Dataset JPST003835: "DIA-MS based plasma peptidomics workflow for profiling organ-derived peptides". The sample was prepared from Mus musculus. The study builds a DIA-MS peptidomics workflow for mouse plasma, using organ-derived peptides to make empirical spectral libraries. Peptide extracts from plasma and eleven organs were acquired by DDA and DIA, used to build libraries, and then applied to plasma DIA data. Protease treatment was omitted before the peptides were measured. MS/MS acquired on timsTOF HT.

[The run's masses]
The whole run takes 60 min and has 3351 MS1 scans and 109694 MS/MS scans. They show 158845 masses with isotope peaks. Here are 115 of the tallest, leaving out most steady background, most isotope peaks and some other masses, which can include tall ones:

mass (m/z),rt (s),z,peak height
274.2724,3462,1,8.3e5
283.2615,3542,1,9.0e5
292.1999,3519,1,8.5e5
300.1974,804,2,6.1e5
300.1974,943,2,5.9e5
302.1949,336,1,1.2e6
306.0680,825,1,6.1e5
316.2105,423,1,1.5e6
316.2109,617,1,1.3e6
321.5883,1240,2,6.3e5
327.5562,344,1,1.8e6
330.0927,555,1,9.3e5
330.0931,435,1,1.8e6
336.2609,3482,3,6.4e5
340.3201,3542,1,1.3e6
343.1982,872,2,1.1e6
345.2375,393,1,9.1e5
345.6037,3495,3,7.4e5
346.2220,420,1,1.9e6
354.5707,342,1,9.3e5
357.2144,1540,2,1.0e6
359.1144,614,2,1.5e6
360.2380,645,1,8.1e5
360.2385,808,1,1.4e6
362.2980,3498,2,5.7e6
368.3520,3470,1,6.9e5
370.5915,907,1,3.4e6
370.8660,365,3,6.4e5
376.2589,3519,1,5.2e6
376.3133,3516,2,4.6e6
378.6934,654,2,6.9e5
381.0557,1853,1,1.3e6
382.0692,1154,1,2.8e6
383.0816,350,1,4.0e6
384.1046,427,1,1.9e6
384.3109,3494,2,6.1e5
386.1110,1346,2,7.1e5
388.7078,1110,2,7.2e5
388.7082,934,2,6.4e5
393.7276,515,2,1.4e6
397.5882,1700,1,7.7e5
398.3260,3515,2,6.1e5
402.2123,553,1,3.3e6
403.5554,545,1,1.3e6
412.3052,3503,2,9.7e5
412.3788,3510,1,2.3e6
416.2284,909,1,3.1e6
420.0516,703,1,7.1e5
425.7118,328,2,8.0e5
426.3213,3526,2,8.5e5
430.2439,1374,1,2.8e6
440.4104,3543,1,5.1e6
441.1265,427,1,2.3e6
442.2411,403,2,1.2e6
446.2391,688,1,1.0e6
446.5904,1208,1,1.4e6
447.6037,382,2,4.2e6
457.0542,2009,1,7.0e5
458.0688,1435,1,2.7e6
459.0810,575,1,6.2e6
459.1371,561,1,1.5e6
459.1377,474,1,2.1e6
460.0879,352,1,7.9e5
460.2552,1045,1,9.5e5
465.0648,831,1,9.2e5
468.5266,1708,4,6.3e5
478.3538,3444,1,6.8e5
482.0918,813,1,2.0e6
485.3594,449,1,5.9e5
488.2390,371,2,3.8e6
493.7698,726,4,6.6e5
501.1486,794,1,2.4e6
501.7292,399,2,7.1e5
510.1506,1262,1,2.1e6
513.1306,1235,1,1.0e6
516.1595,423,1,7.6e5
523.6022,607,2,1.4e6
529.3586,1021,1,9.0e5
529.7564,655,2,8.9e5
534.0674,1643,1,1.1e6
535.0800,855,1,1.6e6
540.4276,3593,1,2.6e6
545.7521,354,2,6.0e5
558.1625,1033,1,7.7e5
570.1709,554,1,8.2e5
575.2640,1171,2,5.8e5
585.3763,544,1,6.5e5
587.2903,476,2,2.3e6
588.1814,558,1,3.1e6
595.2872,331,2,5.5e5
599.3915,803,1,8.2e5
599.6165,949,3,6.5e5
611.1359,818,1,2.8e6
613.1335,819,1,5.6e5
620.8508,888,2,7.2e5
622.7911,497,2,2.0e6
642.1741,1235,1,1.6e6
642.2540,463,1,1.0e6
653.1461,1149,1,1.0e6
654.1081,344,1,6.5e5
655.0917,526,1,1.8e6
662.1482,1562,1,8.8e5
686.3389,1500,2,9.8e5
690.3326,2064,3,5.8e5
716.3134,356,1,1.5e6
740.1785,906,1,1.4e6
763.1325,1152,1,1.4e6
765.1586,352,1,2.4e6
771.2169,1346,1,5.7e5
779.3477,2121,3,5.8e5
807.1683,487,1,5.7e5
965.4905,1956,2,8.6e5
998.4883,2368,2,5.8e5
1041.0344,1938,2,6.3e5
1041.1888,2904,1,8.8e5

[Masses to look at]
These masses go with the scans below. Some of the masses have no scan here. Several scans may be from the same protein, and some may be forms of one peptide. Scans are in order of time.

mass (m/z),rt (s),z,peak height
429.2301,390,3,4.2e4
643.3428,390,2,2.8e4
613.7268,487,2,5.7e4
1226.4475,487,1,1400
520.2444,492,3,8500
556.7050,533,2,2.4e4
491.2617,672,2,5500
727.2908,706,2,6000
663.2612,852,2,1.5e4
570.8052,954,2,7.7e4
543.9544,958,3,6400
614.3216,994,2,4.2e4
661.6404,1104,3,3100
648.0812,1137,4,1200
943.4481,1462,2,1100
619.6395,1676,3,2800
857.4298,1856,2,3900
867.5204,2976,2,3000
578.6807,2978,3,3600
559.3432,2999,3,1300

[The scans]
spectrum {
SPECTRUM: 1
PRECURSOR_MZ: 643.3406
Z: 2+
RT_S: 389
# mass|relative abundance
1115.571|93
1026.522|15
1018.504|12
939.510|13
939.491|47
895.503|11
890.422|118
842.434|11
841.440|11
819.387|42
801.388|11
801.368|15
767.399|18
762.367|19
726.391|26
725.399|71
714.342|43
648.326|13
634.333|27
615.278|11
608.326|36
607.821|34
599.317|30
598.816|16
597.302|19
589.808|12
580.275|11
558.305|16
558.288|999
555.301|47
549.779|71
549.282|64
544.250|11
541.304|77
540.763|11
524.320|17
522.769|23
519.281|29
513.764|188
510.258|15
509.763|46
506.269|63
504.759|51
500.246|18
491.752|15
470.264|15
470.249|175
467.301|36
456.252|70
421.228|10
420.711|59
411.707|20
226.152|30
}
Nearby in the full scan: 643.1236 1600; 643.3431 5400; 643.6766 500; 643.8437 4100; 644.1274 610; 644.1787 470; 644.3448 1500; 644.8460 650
Fragment annotation:
y(5)	519.281
y(6) +E	648.326
y(7) +N	762.367
y(8) +G	819.387
y(9) +A	890.422
y(10) +K	1018.504
y(10)++	509.763
y(11) +P	1115.571
y(11)++	558.288
y(12)++ +V	607.821
b(5)	467.301
b(6) +G	524.320
b(8) +NE	767.399
b(9) +K	895.503
b(11)++ +DV	555.301
b(12)++ +S	598.816
y(8)-H2O	801.368
y(11)-H2O++	549.282
y(11)-NH3++	549.779
y(12)-NH3++	599.317
b(12)-H2O++	589.808
precursor-H2O++	634.333
internal PKAGNE	597.302
y(12)++ iso1	608.326
Top hit: AVPKAGNEKDVSA
Est. probability: 0.99
Other contenders: nothing close

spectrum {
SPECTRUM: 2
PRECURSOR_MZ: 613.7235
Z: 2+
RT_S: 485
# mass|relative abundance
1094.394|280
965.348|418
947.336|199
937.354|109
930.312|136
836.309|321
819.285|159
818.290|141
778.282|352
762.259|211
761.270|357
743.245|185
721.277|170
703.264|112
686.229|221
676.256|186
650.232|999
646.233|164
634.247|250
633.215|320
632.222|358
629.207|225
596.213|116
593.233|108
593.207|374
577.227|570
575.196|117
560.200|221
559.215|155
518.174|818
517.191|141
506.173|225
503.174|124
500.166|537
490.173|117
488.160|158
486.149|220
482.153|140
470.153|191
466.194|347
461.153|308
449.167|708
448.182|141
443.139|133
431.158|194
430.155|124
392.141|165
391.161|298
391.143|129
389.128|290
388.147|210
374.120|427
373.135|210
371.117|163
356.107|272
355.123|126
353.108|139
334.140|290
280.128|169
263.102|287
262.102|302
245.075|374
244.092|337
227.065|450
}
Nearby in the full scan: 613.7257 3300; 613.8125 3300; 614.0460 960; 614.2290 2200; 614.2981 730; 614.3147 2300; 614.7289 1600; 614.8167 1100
Fragment annotation:
y(2) +EN	262.102
y(3) +E	391.143
y(4) +D	506.173
y(5) +S	593.207
y(6) +G	650.232
y(7) +Q	778.282
b(3) +GEF	334.140
b(4) +D	449.167
b(5) +Q	577.227
b(6) +G	634.247
b(7) +S	721.277
b(8) +D	836.309
b(9) +E	965.348
b(10) +E	1094.394
y(2)-H2O	244.092
y(2)-NH3	245.075
y(3)-H2O	373.135
y(3)-NH3	374.120
y(4)-H2O	488.160
y(5)-H2O	575.196
y(6)-H2O	632.222
y(7)-NH3	761.270
b(4)-H2O	431.158
b(5)-H2O	559.215
b(5)-NH3	560.200
b(7)-H2O	703.264
b(8)-H2O	818.290
b(8)-NH3	819.285
b(9)-H2O	947.336
a(9)	937.354
internal FD	263.102
internal DQGS	388.147
internal GSDE	389.128
internal FDQ	391.161
internal FDQG	448.182
internal SDEE	461.153
Top hit: GEFDQGSDEEN
Est. probability: 0.99
Other contenders: nothing close

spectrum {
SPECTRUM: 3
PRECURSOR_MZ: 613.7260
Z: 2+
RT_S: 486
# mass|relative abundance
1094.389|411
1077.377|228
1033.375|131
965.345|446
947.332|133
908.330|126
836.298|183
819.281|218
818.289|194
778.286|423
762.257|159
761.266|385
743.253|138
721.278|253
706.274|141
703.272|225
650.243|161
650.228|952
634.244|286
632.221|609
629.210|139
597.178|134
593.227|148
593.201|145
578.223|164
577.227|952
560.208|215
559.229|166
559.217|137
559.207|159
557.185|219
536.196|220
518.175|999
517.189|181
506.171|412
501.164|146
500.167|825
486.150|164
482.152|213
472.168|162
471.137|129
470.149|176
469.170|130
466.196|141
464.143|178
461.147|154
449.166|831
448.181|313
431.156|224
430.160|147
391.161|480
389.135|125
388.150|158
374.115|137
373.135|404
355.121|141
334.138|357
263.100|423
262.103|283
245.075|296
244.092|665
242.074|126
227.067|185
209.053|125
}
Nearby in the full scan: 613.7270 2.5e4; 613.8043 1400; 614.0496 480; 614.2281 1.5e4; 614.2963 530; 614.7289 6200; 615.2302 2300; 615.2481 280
Same precursor as scan 2 and at about the same time. The peaks in common include that scan's b(8), b(9), b(10), y(2), y(4), y(5), y(6) and y(7).
Fragment annotation:
y(2) +EN	262.103
y(4) +DE	506.171
y(5) +S	593.201
y(6) +G	650.228
y(7) +Q	778.286
b(3) +GEF	334.138
b(4) +D	449.166
b(5) +Q	577.227
b(6) +G	634.244
b(7) +S	721.278
b(8) +D	836.298
b(9) +E	965.345
b(10) +E	1094.389
y(2)-H2O	244.092
y(2)-NH3	245.075
y(3)-H2O	373.135
y(3)-NH3	374.115
y(6)-H2O	632.221
y(7)-NH3	761.266
b(4)-H2O	431.156
b(5)-H2O	559.217
b(7)-H2O	703.272
b(8)-H2O	818.289
b(8)-NH3	819.281
b(9)-H2O	947.332
internal FD	263.100
internal FDQ	391.161
internal FDQG	448.181
internal SDEE	461.147
Top hit: GEFDQGSDEEN
Est. probability: 0.99
Other contenders: nothing close

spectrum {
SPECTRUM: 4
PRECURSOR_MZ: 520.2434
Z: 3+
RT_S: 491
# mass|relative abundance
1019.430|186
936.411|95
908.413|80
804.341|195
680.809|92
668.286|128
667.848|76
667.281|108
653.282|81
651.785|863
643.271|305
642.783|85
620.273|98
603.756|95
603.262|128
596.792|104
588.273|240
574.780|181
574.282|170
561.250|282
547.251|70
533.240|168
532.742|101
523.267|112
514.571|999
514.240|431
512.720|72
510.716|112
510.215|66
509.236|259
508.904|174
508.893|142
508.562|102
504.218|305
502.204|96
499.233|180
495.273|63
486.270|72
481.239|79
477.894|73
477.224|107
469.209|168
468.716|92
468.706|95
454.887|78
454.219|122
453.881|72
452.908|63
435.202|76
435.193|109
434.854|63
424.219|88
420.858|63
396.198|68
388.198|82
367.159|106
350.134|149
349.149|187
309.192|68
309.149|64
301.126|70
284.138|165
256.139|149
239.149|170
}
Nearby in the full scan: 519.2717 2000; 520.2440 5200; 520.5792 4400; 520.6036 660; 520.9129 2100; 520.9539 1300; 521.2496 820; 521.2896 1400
Fragment annotation:
y(3) +QGY	367.159
y(4) +H	504.218
y(5) +Y	667.281
y(6) +H	804.341
y(8) +SQ	1019.430
y(8)++	510.215
y(9)++ +W	603.262
y(10)++ +P	651.785
y(3)-H2O	349.149
y(3)-NH3	350.134
y(10)-H2O++	642.783
y(10)-NH3++	643.271
b(2)-H2O	239.149
b(4)-NH3	523.267
b(9)-NH3++	588.273
b(11)-NH3++	680.809
precursor-H2O+++	514.240
precursor-NH3+++	514.571
internal PW	284.138
Top hit: QKPWSQHYHQGY
Est. probability: 0.99
Other contenders: nothing close

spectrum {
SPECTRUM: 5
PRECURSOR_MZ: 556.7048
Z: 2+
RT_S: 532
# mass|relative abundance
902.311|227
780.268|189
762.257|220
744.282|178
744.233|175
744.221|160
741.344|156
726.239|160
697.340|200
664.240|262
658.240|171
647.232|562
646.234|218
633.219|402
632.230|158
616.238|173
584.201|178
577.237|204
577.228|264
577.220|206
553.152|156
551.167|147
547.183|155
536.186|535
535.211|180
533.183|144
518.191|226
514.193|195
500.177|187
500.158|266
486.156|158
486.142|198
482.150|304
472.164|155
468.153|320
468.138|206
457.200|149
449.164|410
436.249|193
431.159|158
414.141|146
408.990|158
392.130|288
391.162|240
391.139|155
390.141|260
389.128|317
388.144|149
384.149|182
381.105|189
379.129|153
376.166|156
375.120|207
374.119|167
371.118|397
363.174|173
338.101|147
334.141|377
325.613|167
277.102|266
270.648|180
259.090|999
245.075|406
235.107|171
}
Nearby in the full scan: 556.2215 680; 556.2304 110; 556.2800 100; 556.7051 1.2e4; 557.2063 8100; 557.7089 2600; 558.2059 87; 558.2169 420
Against scan 2, this peptide measures about 114.04 Da lighter. Recurring here: scan 2's b(3), b(4) and b(5). Moved by the same mass: scan 2's y(3) to 277.102 (y(2) here), y(4) to 392.130 (y(3) here), y(6) to 536.186 (y(5) here), y(7) to 664.240 (y(6) here).
Fragment annotation:
y(2) +EE	277.102
y(3) +D	392.130
y(5) +GS	536.186
y(6) +Q	664.240
b(3) +GEF	334.141
b(4) +D	449.164
b(5) +Q	577.228
y(2)-H2O	259.090
y(3)-H2O	374.119
y(6)-H2O	646.234
y(7)-NH3	762.257
b(4)-H2O	431.159
b(6)-H2O	616.238
internal DQGS	388.144
internal GSDE	389.128
internal FDQ	391.162
Top hit: GEFDQGSDEE
Est. probability: 0.99
Other contenders: nothing close

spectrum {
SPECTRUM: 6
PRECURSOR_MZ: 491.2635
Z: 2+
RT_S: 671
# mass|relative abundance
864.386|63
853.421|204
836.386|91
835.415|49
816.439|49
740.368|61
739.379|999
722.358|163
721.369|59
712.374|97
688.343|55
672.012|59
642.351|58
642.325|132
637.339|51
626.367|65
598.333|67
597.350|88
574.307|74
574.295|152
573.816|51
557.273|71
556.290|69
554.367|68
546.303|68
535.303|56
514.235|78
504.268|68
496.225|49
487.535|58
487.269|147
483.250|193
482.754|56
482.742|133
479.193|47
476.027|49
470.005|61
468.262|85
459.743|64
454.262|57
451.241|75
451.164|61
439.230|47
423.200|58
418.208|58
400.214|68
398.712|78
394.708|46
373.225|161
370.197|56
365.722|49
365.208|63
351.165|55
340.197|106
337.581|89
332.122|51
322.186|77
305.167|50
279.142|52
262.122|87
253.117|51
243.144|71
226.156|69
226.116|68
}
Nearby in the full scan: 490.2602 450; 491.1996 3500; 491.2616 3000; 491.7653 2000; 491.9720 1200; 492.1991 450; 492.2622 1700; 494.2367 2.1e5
Fragment annotation:
y(2) +SF	253.117
y(4) +FN	514.235
y(5) +K	642.325
y(6) +P	739.379
y(6)++	370.197
y(7) +N	853.421
b(2) +KN	243.144
b(3) +P	340.197
b(6)++ +KFN	365.208
b(7) +S	816.439
y(4)-H2O	496.225
y(6)-H2O	721.369
y(6)-NH3	722.358
y(7)-H2O	835.415
y(7)-NH3	836.386
y(7)-H2O++	418.208
b(2)-NH3	226.116
b(3)-H2O	322.186
b(5)-H2O	597.350
b(5)-NH3	598.333
b(6)-NH3	712.374
b(7)-NH3++	400.214
precursor-NH3++	482.754
internal PK	226.156
internal PKF	373.225
internal NPKF	487.269
internal PKFNS	574.295
Top hit: KNPKFNSF
Est. probability: 0.99
Other contenders: nothing close

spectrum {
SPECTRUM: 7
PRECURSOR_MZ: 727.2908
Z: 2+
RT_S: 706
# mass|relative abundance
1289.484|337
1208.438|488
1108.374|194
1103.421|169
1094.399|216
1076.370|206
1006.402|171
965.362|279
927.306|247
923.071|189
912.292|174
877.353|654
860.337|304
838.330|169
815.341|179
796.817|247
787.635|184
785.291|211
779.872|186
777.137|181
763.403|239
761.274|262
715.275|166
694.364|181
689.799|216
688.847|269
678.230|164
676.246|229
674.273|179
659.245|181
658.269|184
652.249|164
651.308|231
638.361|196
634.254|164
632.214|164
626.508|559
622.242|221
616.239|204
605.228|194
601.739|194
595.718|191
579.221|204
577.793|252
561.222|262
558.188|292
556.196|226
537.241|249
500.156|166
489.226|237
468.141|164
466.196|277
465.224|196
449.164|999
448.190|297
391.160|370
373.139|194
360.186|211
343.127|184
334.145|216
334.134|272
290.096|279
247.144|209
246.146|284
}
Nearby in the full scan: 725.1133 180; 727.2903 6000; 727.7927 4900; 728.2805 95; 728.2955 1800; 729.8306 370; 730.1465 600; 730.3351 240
Against scan 3, the neutral mass is about 227.13 Da heavier. The peaks in common include scan 3's b(3), b(4), b(6), b(9) and b(10). Shifted by that mass: that scan's y(2) to 489.226 (y(4) here), y(6) to 877.353 (y(8) here).
Fragment annotation:
y(2) +VQ	246.146
y(3) +N	360.186
y(4) +E	489.226
y(8)	877.353
b(3) +GEF	334.145
b(4) +D	449.164
b(6) +QG	634.254
b(9) +SDE	965.362
b(10) +E	1094.399
b(11) +N	1208.438
y(6)-H2O	715.275
y(8)-NH3	860.337
y(10)-NH3	1103.421
b(6)-H2O	616.239
b(10)-H2O	1076.370
b(12)-H2O	1289.484
internal EEN	373.139
internal FDQ	391.160
Top hit: GEFDQGSDEENVQ
Est. probability: 0.99
Other contenders: nothing close

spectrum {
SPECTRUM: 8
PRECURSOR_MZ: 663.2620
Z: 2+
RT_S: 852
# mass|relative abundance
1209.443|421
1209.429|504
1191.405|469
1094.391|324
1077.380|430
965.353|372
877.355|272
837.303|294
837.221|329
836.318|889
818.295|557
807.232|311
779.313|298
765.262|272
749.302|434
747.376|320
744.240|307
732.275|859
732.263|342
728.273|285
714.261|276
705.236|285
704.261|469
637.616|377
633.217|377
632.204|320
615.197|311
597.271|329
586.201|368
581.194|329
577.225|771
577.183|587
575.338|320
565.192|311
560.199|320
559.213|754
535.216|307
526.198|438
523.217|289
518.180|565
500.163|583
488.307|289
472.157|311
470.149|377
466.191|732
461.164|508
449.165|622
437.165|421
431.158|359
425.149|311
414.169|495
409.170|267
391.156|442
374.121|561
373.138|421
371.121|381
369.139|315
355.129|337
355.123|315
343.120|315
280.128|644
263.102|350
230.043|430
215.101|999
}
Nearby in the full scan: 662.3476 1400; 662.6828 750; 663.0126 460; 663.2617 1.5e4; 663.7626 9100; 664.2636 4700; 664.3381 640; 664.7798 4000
Relative to scan 3, this peptide measures about 99.07 Da heavier. Recurring here: that scan's b(4), b(5), b(8), b(9) and b(10). Shifted by that mass: scan 3's y(6) to 749.302 (y(7) here), y(7) to 877.355 (y(8) here).
Fragment annotation:
y(7)	749.302
y(8) +Q	877.355
b(4)	449.165
b(5) +Q	577.225
b(8) +GSD	836.318
b(9) +E	965.353
b(10) +E	1094.391
y(2)-NH3	215.101
y(7)-NH3	732.263
b(4)-H2O	431.158
b(5)-H2O	559.213
b(5)-NH3	560.199
b(7)-NH3	704.261
b(8)-H2O	818.295
b(10)-NH3	1077.380
b(11)-NH3	1191.405
internal EEN-H2O	355.123
internal EEN	373.138
internal DEE	374.121
Top hit: GEFDQGSDEENV
Est. probability: 0.90
Other contenders: nothing close

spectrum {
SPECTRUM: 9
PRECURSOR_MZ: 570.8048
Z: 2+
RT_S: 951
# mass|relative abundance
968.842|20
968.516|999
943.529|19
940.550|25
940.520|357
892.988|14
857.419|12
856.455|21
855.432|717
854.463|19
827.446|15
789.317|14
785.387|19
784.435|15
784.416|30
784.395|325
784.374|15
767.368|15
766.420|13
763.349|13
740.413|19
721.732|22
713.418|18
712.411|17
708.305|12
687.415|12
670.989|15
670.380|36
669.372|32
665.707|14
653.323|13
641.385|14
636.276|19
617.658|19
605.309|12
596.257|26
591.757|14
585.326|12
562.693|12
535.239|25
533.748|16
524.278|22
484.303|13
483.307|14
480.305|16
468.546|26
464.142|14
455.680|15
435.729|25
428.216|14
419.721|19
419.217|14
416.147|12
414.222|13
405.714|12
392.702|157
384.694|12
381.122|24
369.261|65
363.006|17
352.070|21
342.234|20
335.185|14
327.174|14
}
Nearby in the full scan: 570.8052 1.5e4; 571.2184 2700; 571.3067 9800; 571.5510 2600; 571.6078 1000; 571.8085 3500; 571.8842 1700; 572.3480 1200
Fragment annotation:
b(3) +RIV	369.261
b(4) +N	483.307
b(6) +GE	669.372
b(6)++	335.185
b(7) +D	784.395
b(7)++	392.702
b(8) +A	855.432
b(8)++	428.216
b(9) +I	968.516
b(7)-NH3	767.368
b(8)-H2O++	419.217
b(10)-H2O++	524.278
a(9)	940.520
Top hit: RIVNGEDAIPG
Est. probability: 0.95
Other contenders: nothing close

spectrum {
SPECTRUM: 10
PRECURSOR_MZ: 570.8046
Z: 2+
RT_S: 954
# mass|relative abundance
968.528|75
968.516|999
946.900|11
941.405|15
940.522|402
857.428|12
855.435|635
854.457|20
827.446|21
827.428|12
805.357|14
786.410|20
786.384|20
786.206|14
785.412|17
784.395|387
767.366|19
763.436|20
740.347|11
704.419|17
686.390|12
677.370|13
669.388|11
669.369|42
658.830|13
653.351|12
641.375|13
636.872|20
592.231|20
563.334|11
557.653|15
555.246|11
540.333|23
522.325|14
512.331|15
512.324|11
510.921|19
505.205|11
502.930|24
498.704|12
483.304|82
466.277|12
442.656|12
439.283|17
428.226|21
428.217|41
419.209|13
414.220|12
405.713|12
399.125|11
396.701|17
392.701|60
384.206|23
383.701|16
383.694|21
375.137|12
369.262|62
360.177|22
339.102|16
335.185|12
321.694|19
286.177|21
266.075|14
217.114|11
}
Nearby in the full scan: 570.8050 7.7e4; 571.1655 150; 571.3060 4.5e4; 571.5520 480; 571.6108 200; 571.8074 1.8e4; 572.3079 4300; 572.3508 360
The same precursor as scan 9 and at about the same time. The peaks in common include scan 9's b(4), b(6), b(6)++, b(7), b(7)++, b(8), b(8)++ and b(9).
Fragment annotation:
y(3) +IPG	286.177
b(3) +RIV	369.262
b(4) +N	483.304
b(5) +G	540.333
b(6) +E	669.369
b(6)++	335.185
b(7) +D	784.395
b(7)++	392.701
b(8) +A	855.435
b(8)++	428.217
b(9) +I	968.516
b(4)-NH3	466.277
b(7)-NH3	767.366
b(7)-H2O++	383.694
b(8)-H2O++	419.209
a(5)	512.331
a(6)	641.375
a(9)	940.522
Top hit: RIVNGEDAIPG
Est. probability: 0.99
Other contenders: nothing close

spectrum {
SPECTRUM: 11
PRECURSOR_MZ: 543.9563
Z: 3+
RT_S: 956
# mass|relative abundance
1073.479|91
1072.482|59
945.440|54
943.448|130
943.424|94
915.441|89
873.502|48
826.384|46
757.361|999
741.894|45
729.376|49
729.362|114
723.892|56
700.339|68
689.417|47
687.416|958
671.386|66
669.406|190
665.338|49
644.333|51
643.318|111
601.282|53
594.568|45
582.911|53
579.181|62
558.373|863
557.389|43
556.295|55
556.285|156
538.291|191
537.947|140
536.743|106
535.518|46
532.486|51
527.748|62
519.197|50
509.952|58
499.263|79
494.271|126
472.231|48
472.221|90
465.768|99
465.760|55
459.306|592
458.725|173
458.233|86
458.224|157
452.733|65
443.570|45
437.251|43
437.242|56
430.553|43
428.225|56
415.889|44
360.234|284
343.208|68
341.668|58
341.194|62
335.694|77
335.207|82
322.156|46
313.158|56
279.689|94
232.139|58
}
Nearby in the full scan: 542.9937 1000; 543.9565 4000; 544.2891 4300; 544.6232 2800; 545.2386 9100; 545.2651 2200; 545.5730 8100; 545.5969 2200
Fragment annotation:
y(2) +RG	232.139
y(3) +K	360.234
y(4) +V	459.306
y(5) +V	558.373
y(5)++	279.689
y(6) +E	687.416
y(7) +W	873.502
y(7)++	437.251
y(8)++ +G	465.760
y(9)++ +G	494.271
b(3) +(+42.01)-AAR	341.194
b(4) +S	428.225
b(5) +A	499.263
b(6) +G	556.285
b(7) +S	643.318
b(7)++	322.156
b(8) +G	700.339
b(9) +G	757.361
b(10) +W	943.448
b(10)++	472.221
b(11) +E	1072.482
b(11)++	536.743
y(3)-NH3	343.208
y(6)-H2O	669.406
y(6)-H2O++	335.207
y(6)-NH3++	335.694
b(7)-H2O++	313.158
b(8)-H2O++	341.668
b(11)-H2O++	527.748
a(9)	729.362
a(10)	915.441
precursor-H2O+++	537.947
Top hit: (+42.01)-AARSAGSGGWEVVKRG
Est. probability: 0.99
Other contenders: nothing close

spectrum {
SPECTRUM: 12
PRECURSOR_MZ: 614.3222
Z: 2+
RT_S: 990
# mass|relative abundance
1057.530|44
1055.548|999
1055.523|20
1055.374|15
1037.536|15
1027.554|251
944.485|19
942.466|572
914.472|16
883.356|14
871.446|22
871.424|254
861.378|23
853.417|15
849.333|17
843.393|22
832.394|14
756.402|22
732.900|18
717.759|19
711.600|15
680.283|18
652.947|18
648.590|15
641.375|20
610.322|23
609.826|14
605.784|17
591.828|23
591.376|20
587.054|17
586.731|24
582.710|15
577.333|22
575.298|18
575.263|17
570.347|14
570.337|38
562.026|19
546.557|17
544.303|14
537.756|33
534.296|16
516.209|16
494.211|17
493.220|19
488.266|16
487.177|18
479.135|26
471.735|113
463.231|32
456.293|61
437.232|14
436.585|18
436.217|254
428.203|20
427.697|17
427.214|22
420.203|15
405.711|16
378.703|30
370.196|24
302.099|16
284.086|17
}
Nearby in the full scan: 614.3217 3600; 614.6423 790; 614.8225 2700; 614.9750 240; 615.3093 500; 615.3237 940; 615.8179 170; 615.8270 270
Relative to scan 9, this peptide measures about 87.03 Da heavier. Moved by the same mass, divided by the ion's charge: that scan's b(3) to 456.293 (b(4) here), b(4) to 570.337 (b(5) here), b(6) to 756.402 (b(7) here), b(6)++ to 378.703 (b(7)++ here), b(7) to 871.424 (b(8) here).
Fragment annotation:
b(4)	456.293
b(5) +N	570.337
b(7) +GE	756.402
b(7)++	378.703
b(8) +D	871.424
b(8)++	436.217
b(9) +A	942.466
b(9)++	471.735
b(10) +I	1055.548
b(7)-NH3++	370.196
b(8)-H2O	853.417
b(8)-H2O++	427.214
b(10)-H2O	1037.536
a(9)	914.472
a(10)	1027.554
internal GED-H2O	284.086
internal GED	302.099
Top hit: SRIVNGEDAIPG
Est. probability: 0.65
Other contenders: SRVINGEDAIPG [0.25]

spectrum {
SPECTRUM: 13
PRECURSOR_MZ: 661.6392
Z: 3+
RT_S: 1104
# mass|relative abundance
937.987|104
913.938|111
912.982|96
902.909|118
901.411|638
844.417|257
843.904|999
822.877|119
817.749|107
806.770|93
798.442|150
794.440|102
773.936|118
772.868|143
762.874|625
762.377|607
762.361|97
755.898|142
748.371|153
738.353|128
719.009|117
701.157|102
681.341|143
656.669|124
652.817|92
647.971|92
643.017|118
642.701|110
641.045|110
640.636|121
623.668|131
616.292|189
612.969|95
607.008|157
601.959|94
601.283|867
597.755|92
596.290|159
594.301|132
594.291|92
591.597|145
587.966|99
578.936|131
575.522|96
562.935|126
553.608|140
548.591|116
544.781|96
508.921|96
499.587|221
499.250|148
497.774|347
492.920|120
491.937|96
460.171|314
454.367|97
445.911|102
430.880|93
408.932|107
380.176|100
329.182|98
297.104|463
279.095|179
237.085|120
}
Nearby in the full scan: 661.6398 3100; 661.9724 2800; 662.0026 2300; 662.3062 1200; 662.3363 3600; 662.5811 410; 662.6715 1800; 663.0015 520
Fragment annotation:
y(2) +DY	297.104
y(3) +Y	460.171
b(6)	616.292
b(13)++	762.377
b(14)++ +Y	843.904
b(15)++ +D	901.411
y(2)-H2O	279.095
internal AEK	329.182
b(13)++ iso1	762.874
Top hit: SAAEKEKEKDPFYYDY
Est. probability: 0.90
Other contenders: nothing close

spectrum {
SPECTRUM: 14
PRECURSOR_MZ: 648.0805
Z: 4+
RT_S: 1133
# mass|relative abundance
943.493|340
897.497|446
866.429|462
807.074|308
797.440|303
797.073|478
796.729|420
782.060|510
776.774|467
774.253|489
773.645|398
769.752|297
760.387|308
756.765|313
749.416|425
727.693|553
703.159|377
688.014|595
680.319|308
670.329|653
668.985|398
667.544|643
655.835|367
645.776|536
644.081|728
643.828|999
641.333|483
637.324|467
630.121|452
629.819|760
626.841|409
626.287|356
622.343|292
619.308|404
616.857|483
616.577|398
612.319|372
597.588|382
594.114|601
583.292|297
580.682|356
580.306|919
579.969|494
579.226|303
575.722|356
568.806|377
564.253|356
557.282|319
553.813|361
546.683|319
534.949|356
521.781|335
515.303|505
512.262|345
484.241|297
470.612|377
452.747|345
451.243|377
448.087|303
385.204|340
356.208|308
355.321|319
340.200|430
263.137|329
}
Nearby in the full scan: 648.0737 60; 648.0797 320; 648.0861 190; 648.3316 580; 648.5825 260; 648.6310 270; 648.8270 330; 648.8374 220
Fragment annotation: -
Top hit: not identified

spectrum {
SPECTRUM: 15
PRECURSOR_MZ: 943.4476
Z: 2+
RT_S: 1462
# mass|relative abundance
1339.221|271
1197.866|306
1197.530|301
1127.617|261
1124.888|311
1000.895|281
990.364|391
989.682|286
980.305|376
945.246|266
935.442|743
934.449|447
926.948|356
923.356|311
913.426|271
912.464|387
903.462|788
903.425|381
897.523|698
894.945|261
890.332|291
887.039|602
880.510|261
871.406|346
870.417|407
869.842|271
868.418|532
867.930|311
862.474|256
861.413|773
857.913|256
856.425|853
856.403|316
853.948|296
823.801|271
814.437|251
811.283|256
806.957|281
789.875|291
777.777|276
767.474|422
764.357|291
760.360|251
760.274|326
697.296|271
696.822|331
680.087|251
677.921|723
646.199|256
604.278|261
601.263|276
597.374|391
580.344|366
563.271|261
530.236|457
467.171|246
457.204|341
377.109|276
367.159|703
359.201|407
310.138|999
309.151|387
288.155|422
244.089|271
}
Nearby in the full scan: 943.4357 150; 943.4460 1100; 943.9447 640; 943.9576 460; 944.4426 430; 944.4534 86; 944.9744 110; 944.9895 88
Fragment annotation:
y(2) +YQ	310.138
y(3) +G	367.159
y(6) +DDY	760.274
y(8) +TE	990.364
b(6)	597.374
b(8) +GL	767.474
b(14)++	760.360
b(6)-NH3	580.344
Top hit: AIKNLGGLETEDDYGYQ
Est. probability: 0.90
Other contenders: nothing close

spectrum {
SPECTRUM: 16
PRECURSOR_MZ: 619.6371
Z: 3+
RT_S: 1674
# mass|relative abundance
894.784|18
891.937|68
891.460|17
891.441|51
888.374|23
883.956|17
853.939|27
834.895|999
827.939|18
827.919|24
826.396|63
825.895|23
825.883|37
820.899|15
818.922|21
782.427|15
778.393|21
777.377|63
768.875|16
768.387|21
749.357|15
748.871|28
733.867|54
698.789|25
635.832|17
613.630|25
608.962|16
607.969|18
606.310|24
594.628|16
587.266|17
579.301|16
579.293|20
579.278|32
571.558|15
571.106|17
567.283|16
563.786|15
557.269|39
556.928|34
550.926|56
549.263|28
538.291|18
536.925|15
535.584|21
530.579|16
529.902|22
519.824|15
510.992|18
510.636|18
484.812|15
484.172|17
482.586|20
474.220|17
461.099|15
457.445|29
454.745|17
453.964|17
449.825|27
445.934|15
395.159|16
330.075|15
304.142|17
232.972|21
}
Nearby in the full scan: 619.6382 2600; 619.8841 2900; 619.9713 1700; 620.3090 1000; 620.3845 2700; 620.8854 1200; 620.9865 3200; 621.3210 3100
Fragment annotation:
y(6)	587.266
y(15)++	827.919
b(8)	888.374
b(10)++ +LR	579.278
b(11)++ +L	635.832
b(13)++ +PE	748.871
b(14)++ +G	777.377
b(15)++ +D	834.895
b(16)++ +L	891.441
y(15)-H2O++	818.922
b(14)-H2O++	768.387
b(14)-NH3++	768.875
b(15)-H2O++	825.895
b(15)-NH3++	826.396
precursor-H2O+++	613.630
b(16)++ iso1	891.937
Top hit: DSGEVREDLRLPEGDLG
Est. probability: 0.99
Other contenders: nothing close

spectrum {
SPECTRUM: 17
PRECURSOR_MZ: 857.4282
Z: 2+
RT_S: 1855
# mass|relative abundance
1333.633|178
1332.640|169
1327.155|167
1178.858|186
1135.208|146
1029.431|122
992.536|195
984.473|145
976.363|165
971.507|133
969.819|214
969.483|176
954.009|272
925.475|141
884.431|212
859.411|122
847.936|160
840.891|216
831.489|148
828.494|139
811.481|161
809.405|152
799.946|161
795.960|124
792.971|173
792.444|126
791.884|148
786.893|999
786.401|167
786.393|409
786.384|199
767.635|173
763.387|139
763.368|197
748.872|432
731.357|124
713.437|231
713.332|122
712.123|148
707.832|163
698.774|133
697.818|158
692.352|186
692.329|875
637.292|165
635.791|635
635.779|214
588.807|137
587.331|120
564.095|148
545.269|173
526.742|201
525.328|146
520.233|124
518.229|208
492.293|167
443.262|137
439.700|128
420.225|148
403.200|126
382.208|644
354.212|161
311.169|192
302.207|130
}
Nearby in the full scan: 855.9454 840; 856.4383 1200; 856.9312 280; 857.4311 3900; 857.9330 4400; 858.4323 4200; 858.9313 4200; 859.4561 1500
Fragment annotation:
y(3) +ILG	302.207
y(12)	1332.640
y(15)++ +PAA	786.393
b(4)	311.169
b(5) +A	382.208
b(6) +Y	545.269
b(15)++	763.368
b(8)-H2O	713.332
b(14)-H2O++	697.818
a(5)	354.212
y(12) iso1	1333.633
Top hit: AAPAAYDASDTHLQILG
Est. probability: 0.90
Other contenders: nothing close

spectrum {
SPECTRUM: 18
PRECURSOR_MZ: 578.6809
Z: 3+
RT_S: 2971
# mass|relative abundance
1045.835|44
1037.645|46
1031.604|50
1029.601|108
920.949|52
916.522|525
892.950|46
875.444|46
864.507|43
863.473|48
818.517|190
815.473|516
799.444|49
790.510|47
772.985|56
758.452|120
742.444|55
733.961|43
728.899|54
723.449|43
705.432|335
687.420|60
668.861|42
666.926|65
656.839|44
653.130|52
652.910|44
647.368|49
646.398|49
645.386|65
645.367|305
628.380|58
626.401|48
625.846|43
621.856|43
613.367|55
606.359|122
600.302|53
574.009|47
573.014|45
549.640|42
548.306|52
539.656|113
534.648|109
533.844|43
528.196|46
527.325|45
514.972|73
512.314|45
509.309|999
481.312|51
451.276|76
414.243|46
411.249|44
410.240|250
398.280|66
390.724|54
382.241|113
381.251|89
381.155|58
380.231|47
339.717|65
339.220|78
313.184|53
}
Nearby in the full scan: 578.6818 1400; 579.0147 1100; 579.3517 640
Fragment annotation:
y(6)	645.367
y(7) +L	758.452
y(8) +G	815.473
y(9) +T	916.522
y(10) +L	1029.601
y(12)++ +PV	613.367
b(4)	381.251
b(5) +Q	509.309
b(6) +P	606.359
b(7) +V	705.432
b(8) +L	818.517
b(14)++	723.449
b(15)++ +V	772.985
b(7)-H2O	687.420
a(5)	481.312
precursor-NH3+++	573.014
internal PAIQ	410.240
internal GLSR	414.243
Top hit: VPAIQPVLTGLSRIVNG
Est. probability: 0.99
Other contenders: nothing close

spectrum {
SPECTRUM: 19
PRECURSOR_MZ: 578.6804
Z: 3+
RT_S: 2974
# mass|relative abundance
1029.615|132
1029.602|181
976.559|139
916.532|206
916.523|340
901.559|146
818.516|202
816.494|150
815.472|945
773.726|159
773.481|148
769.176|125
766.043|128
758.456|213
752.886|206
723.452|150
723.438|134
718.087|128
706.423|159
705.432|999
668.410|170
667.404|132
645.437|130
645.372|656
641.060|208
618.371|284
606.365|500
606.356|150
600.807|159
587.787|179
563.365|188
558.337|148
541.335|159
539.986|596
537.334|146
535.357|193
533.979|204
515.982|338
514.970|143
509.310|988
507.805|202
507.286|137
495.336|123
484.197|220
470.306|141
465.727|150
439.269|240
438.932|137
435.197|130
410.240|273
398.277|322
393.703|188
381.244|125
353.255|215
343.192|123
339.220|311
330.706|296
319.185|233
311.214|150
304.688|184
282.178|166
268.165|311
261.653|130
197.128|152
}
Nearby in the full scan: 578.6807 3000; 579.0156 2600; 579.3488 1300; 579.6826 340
The same precursor as scan 18 and at about the same time. Recurring here: scan 18's b(7), b(8), b(14)++, y(6), y(7), y(8), y(9) and y(10).
Fragment annotation:
y(5)	558.337
y(6) +S	645.372
y(7) +L	758.456
y(8) +G	815.472
y(9) +T	916.523
y(10) +L	1029.602
b(2) +VP	197.128
b(3) +A	268.165
b(4) +I	381.244
b(5) +Q	509.310
b(6) +P	606.365
b(7) +V	705.432
b(8) +L	818.516
b(14)++	723.452
b(9)-H2O	901.559
a(4)	353.255
internal PAIQ	410.240
internal LSRI	470.306
Top hit: VPAIQPVLTGLSRIVNG
Est. probability: 0.99
Other contenders: nothing close

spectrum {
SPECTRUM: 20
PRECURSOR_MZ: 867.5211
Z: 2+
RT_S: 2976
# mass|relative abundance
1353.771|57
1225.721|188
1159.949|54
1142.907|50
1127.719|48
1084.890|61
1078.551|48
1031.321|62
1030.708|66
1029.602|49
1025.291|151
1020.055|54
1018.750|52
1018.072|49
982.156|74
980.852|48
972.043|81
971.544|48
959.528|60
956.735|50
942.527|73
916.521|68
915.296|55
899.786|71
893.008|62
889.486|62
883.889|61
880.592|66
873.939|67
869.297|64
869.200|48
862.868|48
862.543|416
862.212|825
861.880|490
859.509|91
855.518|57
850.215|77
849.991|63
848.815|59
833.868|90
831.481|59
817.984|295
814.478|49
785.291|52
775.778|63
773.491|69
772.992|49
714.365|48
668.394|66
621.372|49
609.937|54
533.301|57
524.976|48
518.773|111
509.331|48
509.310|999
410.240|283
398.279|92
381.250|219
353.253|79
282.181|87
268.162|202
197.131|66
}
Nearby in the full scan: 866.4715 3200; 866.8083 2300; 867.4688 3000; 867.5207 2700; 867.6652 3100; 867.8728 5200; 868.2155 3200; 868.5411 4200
Same neutral mass as scan 18, at another charge and at about the same time. The peaks in common include scan 18's b(4), b(5), b(15)++, y(9) and y(10).
Fragment annotation:
y(9)	916.521
y(10) +L	1029.602
y(12) +PV	1225.721
y(13) +Q	1353.771
y(16)++ +PAI	817.984
b(2) +VP	197.131
b(3) +A	268.162
b(4) +I	381.250
b(5) +Q	509.310
b(15)++	772.992
y(13)-H2O++	668.394
a(4)	353.253
internal PAI	282.181
internal PAIQ	410.240
b(15)++ iso1	773.491
Top hit: VPAIQPVLTGLSRIVNG
Est. probability: 0.99
Other contenders: nothing close

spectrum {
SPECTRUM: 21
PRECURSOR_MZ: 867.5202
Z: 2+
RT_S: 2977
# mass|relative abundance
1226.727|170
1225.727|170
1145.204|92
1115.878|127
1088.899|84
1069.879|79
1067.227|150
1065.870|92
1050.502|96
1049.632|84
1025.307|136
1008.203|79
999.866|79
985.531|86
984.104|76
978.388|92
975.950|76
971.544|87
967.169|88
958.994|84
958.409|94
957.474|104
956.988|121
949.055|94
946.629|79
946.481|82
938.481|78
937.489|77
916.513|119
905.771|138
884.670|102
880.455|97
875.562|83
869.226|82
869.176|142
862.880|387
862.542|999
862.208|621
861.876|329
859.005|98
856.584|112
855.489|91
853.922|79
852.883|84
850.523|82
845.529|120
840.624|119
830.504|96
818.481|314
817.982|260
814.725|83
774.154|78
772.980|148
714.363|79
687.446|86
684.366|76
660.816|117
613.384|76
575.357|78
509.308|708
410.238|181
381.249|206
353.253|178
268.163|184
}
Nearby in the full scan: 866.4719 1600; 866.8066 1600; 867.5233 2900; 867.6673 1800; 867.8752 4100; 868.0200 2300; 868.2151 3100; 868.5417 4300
The same precursor as scan 20 and at about the same time. The peaks in common include scan 20's b(3), b(4), b(5), b(15)++, y(9), y(12) and y(16)++.
Fragment annotation:
y(9)	916.513
y(12) +PVL	1225.727
y(16)++	817.982
b(3) +VPA	268.163
b(4) +I	381.249
b(5) +Q	509.308
b(15)++	772.980
a(4)	353.253
precursor-NH3++	859.005
y(16)++ iso1	818.481
y(12) iso1	1226.727
Top hit: VPAIQPVLTGLSRIVNG
Est. probability: 0.90
Other contenders: nothing close

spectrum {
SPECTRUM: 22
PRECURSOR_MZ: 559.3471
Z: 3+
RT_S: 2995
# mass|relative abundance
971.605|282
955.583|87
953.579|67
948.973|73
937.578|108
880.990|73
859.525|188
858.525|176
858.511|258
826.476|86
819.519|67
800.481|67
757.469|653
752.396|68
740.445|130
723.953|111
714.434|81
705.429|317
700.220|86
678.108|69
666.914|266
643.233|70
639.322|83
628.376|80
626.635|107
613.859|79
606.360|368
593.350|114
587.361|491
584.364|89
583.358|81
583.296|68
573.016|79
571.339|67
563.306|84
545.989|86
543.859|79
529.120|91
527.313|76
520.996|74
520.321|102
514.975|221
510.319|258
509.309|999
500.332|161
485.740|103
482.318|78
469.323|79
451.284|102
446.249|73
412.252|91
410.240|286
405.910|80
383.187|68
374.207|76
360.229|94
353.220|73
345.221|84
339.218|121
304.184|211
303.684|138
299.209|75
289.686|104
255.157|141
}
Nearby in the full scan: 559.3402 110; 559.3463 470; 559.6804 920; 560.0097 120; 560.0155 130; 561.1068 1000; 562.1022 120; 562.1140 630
Against scan 19, the neutral mass is about 58.00 Da lighter. Recurring here: that scan's b(5), b(6) and b(7). Moved by the same mass: scan 19's y(5) to 500.332 (y(4) here), y(6) to 587.361 (y(5) here), y(8) to 757.469 (y(7) here), y(9) to 858.511 (y(8) here), y(10) to 971.605 (y(9) here).
Fragment annotation:
y(4)	500.332
y(5) +S	587.361
y(7) +GL	757.469
y(8) +T	858.511
y(9) +L	971.605
y(11)++ +PV	584.364
y(14)++ +AIQ	740.445
b(5)	509.309
b(6) +P	606.360
b(7) +V	705.429
y(4)-H2O	482.318
y(9)-H2O	953.579
b(14)-H2O++	714.434
internal PAIQ	410.240
Top hit: VPAIQPVLTGLSRIVN-(-0.98)
Est. probability: 0.99
Other contenders: nothing close

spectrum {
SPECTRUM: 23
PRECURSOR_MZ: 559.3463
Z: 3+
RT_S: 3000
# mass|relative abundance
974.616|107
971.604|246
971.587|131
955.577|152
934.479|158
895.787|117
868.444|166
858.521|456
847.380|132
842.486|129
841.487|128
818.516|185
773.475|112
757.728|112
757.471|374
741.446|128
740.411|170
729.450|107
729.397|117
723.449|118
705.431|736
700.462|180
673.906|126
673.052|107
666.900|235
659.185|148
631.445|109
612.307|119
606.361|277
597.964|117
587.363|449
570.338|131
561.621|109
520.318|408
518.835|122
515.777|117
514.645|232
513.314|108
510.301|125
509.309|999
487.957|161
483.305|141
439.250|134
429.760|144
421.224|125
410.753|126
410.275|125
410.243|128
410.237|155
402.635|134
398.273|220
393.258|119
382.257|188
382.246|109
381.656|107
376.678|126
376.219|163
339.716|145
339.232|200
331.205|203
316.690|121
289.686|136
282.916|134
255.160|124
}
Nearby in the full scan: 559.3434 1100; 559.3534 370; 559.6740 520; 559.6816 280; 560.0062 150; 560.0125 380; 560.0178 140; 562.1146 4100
Same precursor as scan 22 and at about the same time. Recurring here: that scan's b(5), b(6), b(7), y(5), y(7), y(8) and y(9).
Fragment annotation:
y(5)	587.363
y(7) +GL	757.471
y(8) +T	858.521
y(8)++	429.760
y(9) +L	971.604
b(5)	509.309
b(6) +P	606.361
b(7) +V	705.431
b(8) +L	818.516
b(13)++	666.900
b(14)++ +I	723.449
y(4)-NH3	483.305
y(5)-NH3	570.338
y(8)-NH3	841.487
internal PAIQ	410.243
y(8)-NH3 iso1	842.486
Top hit: VPAIQPVLTGLSRIVN-(-0.98)
Est. probability: 0.99
Other contenders: nothing close

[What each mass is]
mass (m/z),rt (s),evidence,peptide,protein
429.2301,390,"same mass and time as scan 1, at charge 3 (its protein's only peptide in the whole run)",AVPKAGNEKDVSA,Cdc37 (rests on one peptide)
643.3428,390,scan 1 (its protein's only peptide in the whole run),AVPKAGNEKDVSA,Cdc37 (rests on one peptide)
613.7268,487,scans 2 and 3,GEFDQGSDEEN,Ctrb1
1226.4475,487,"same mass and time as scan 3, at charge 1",GEFDQGSDEEN,Ctrb1
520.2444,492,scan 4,QKPWSQHYHQGY,Hnrnpu
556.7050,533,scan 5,GEFDQGSDEE,Ctrb1
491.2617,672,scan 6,KNPKFNSF,Ctrb1
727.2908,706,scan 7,GEFDQGSDEENVQ,Ctrb1
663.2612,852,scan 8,GEFDQGSDEENV,Ctrb1
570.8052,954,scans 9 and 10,RIVNGEDAIPG,Ctrb1
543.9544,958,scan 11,(+42.01)-AARSAGSGGWEVVKRG,Tmem214
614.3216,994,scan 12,SRIVNGEDAIPG (uncertain),"Ctrb1, if the peptide is right"
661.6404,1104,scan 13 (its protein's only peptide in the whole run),SAAEKEKEKDPFYYDY,Fxyd6 (rests on one peptide)
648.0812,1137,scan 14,no label,-
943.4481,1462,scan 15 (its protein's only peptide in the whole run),AIKNLGGLETEDDYGYQ,Ctsf (rests on one peptide)
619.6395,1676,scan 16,DSGEVREDLRLPEGDLG,Eif5a
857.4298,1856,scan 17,AAPAAYDASDTHLQILG,Gamt
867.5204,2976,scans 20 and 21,VPAIQPVLTGLSRIVNG,Ctrb1
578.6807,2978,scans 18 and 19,VPAIQPVLTGLSRIVNG,Ctrb1
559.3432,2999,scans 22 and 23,VPAIQPVLTGLSRIVN-(-0.98),Ctrb1

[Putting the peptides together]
- Scans 2, 3, 5, 6, 7, 8, 9, 10, 18, 19, 20, 21, 22 and 23: 8 peptides of Chymotrypsinogen B (Ctrb1, Q9CR35). These scans cover residues 21-43, 87-99 and 108-115 of its 263 residues. Scan 12 may belong here too.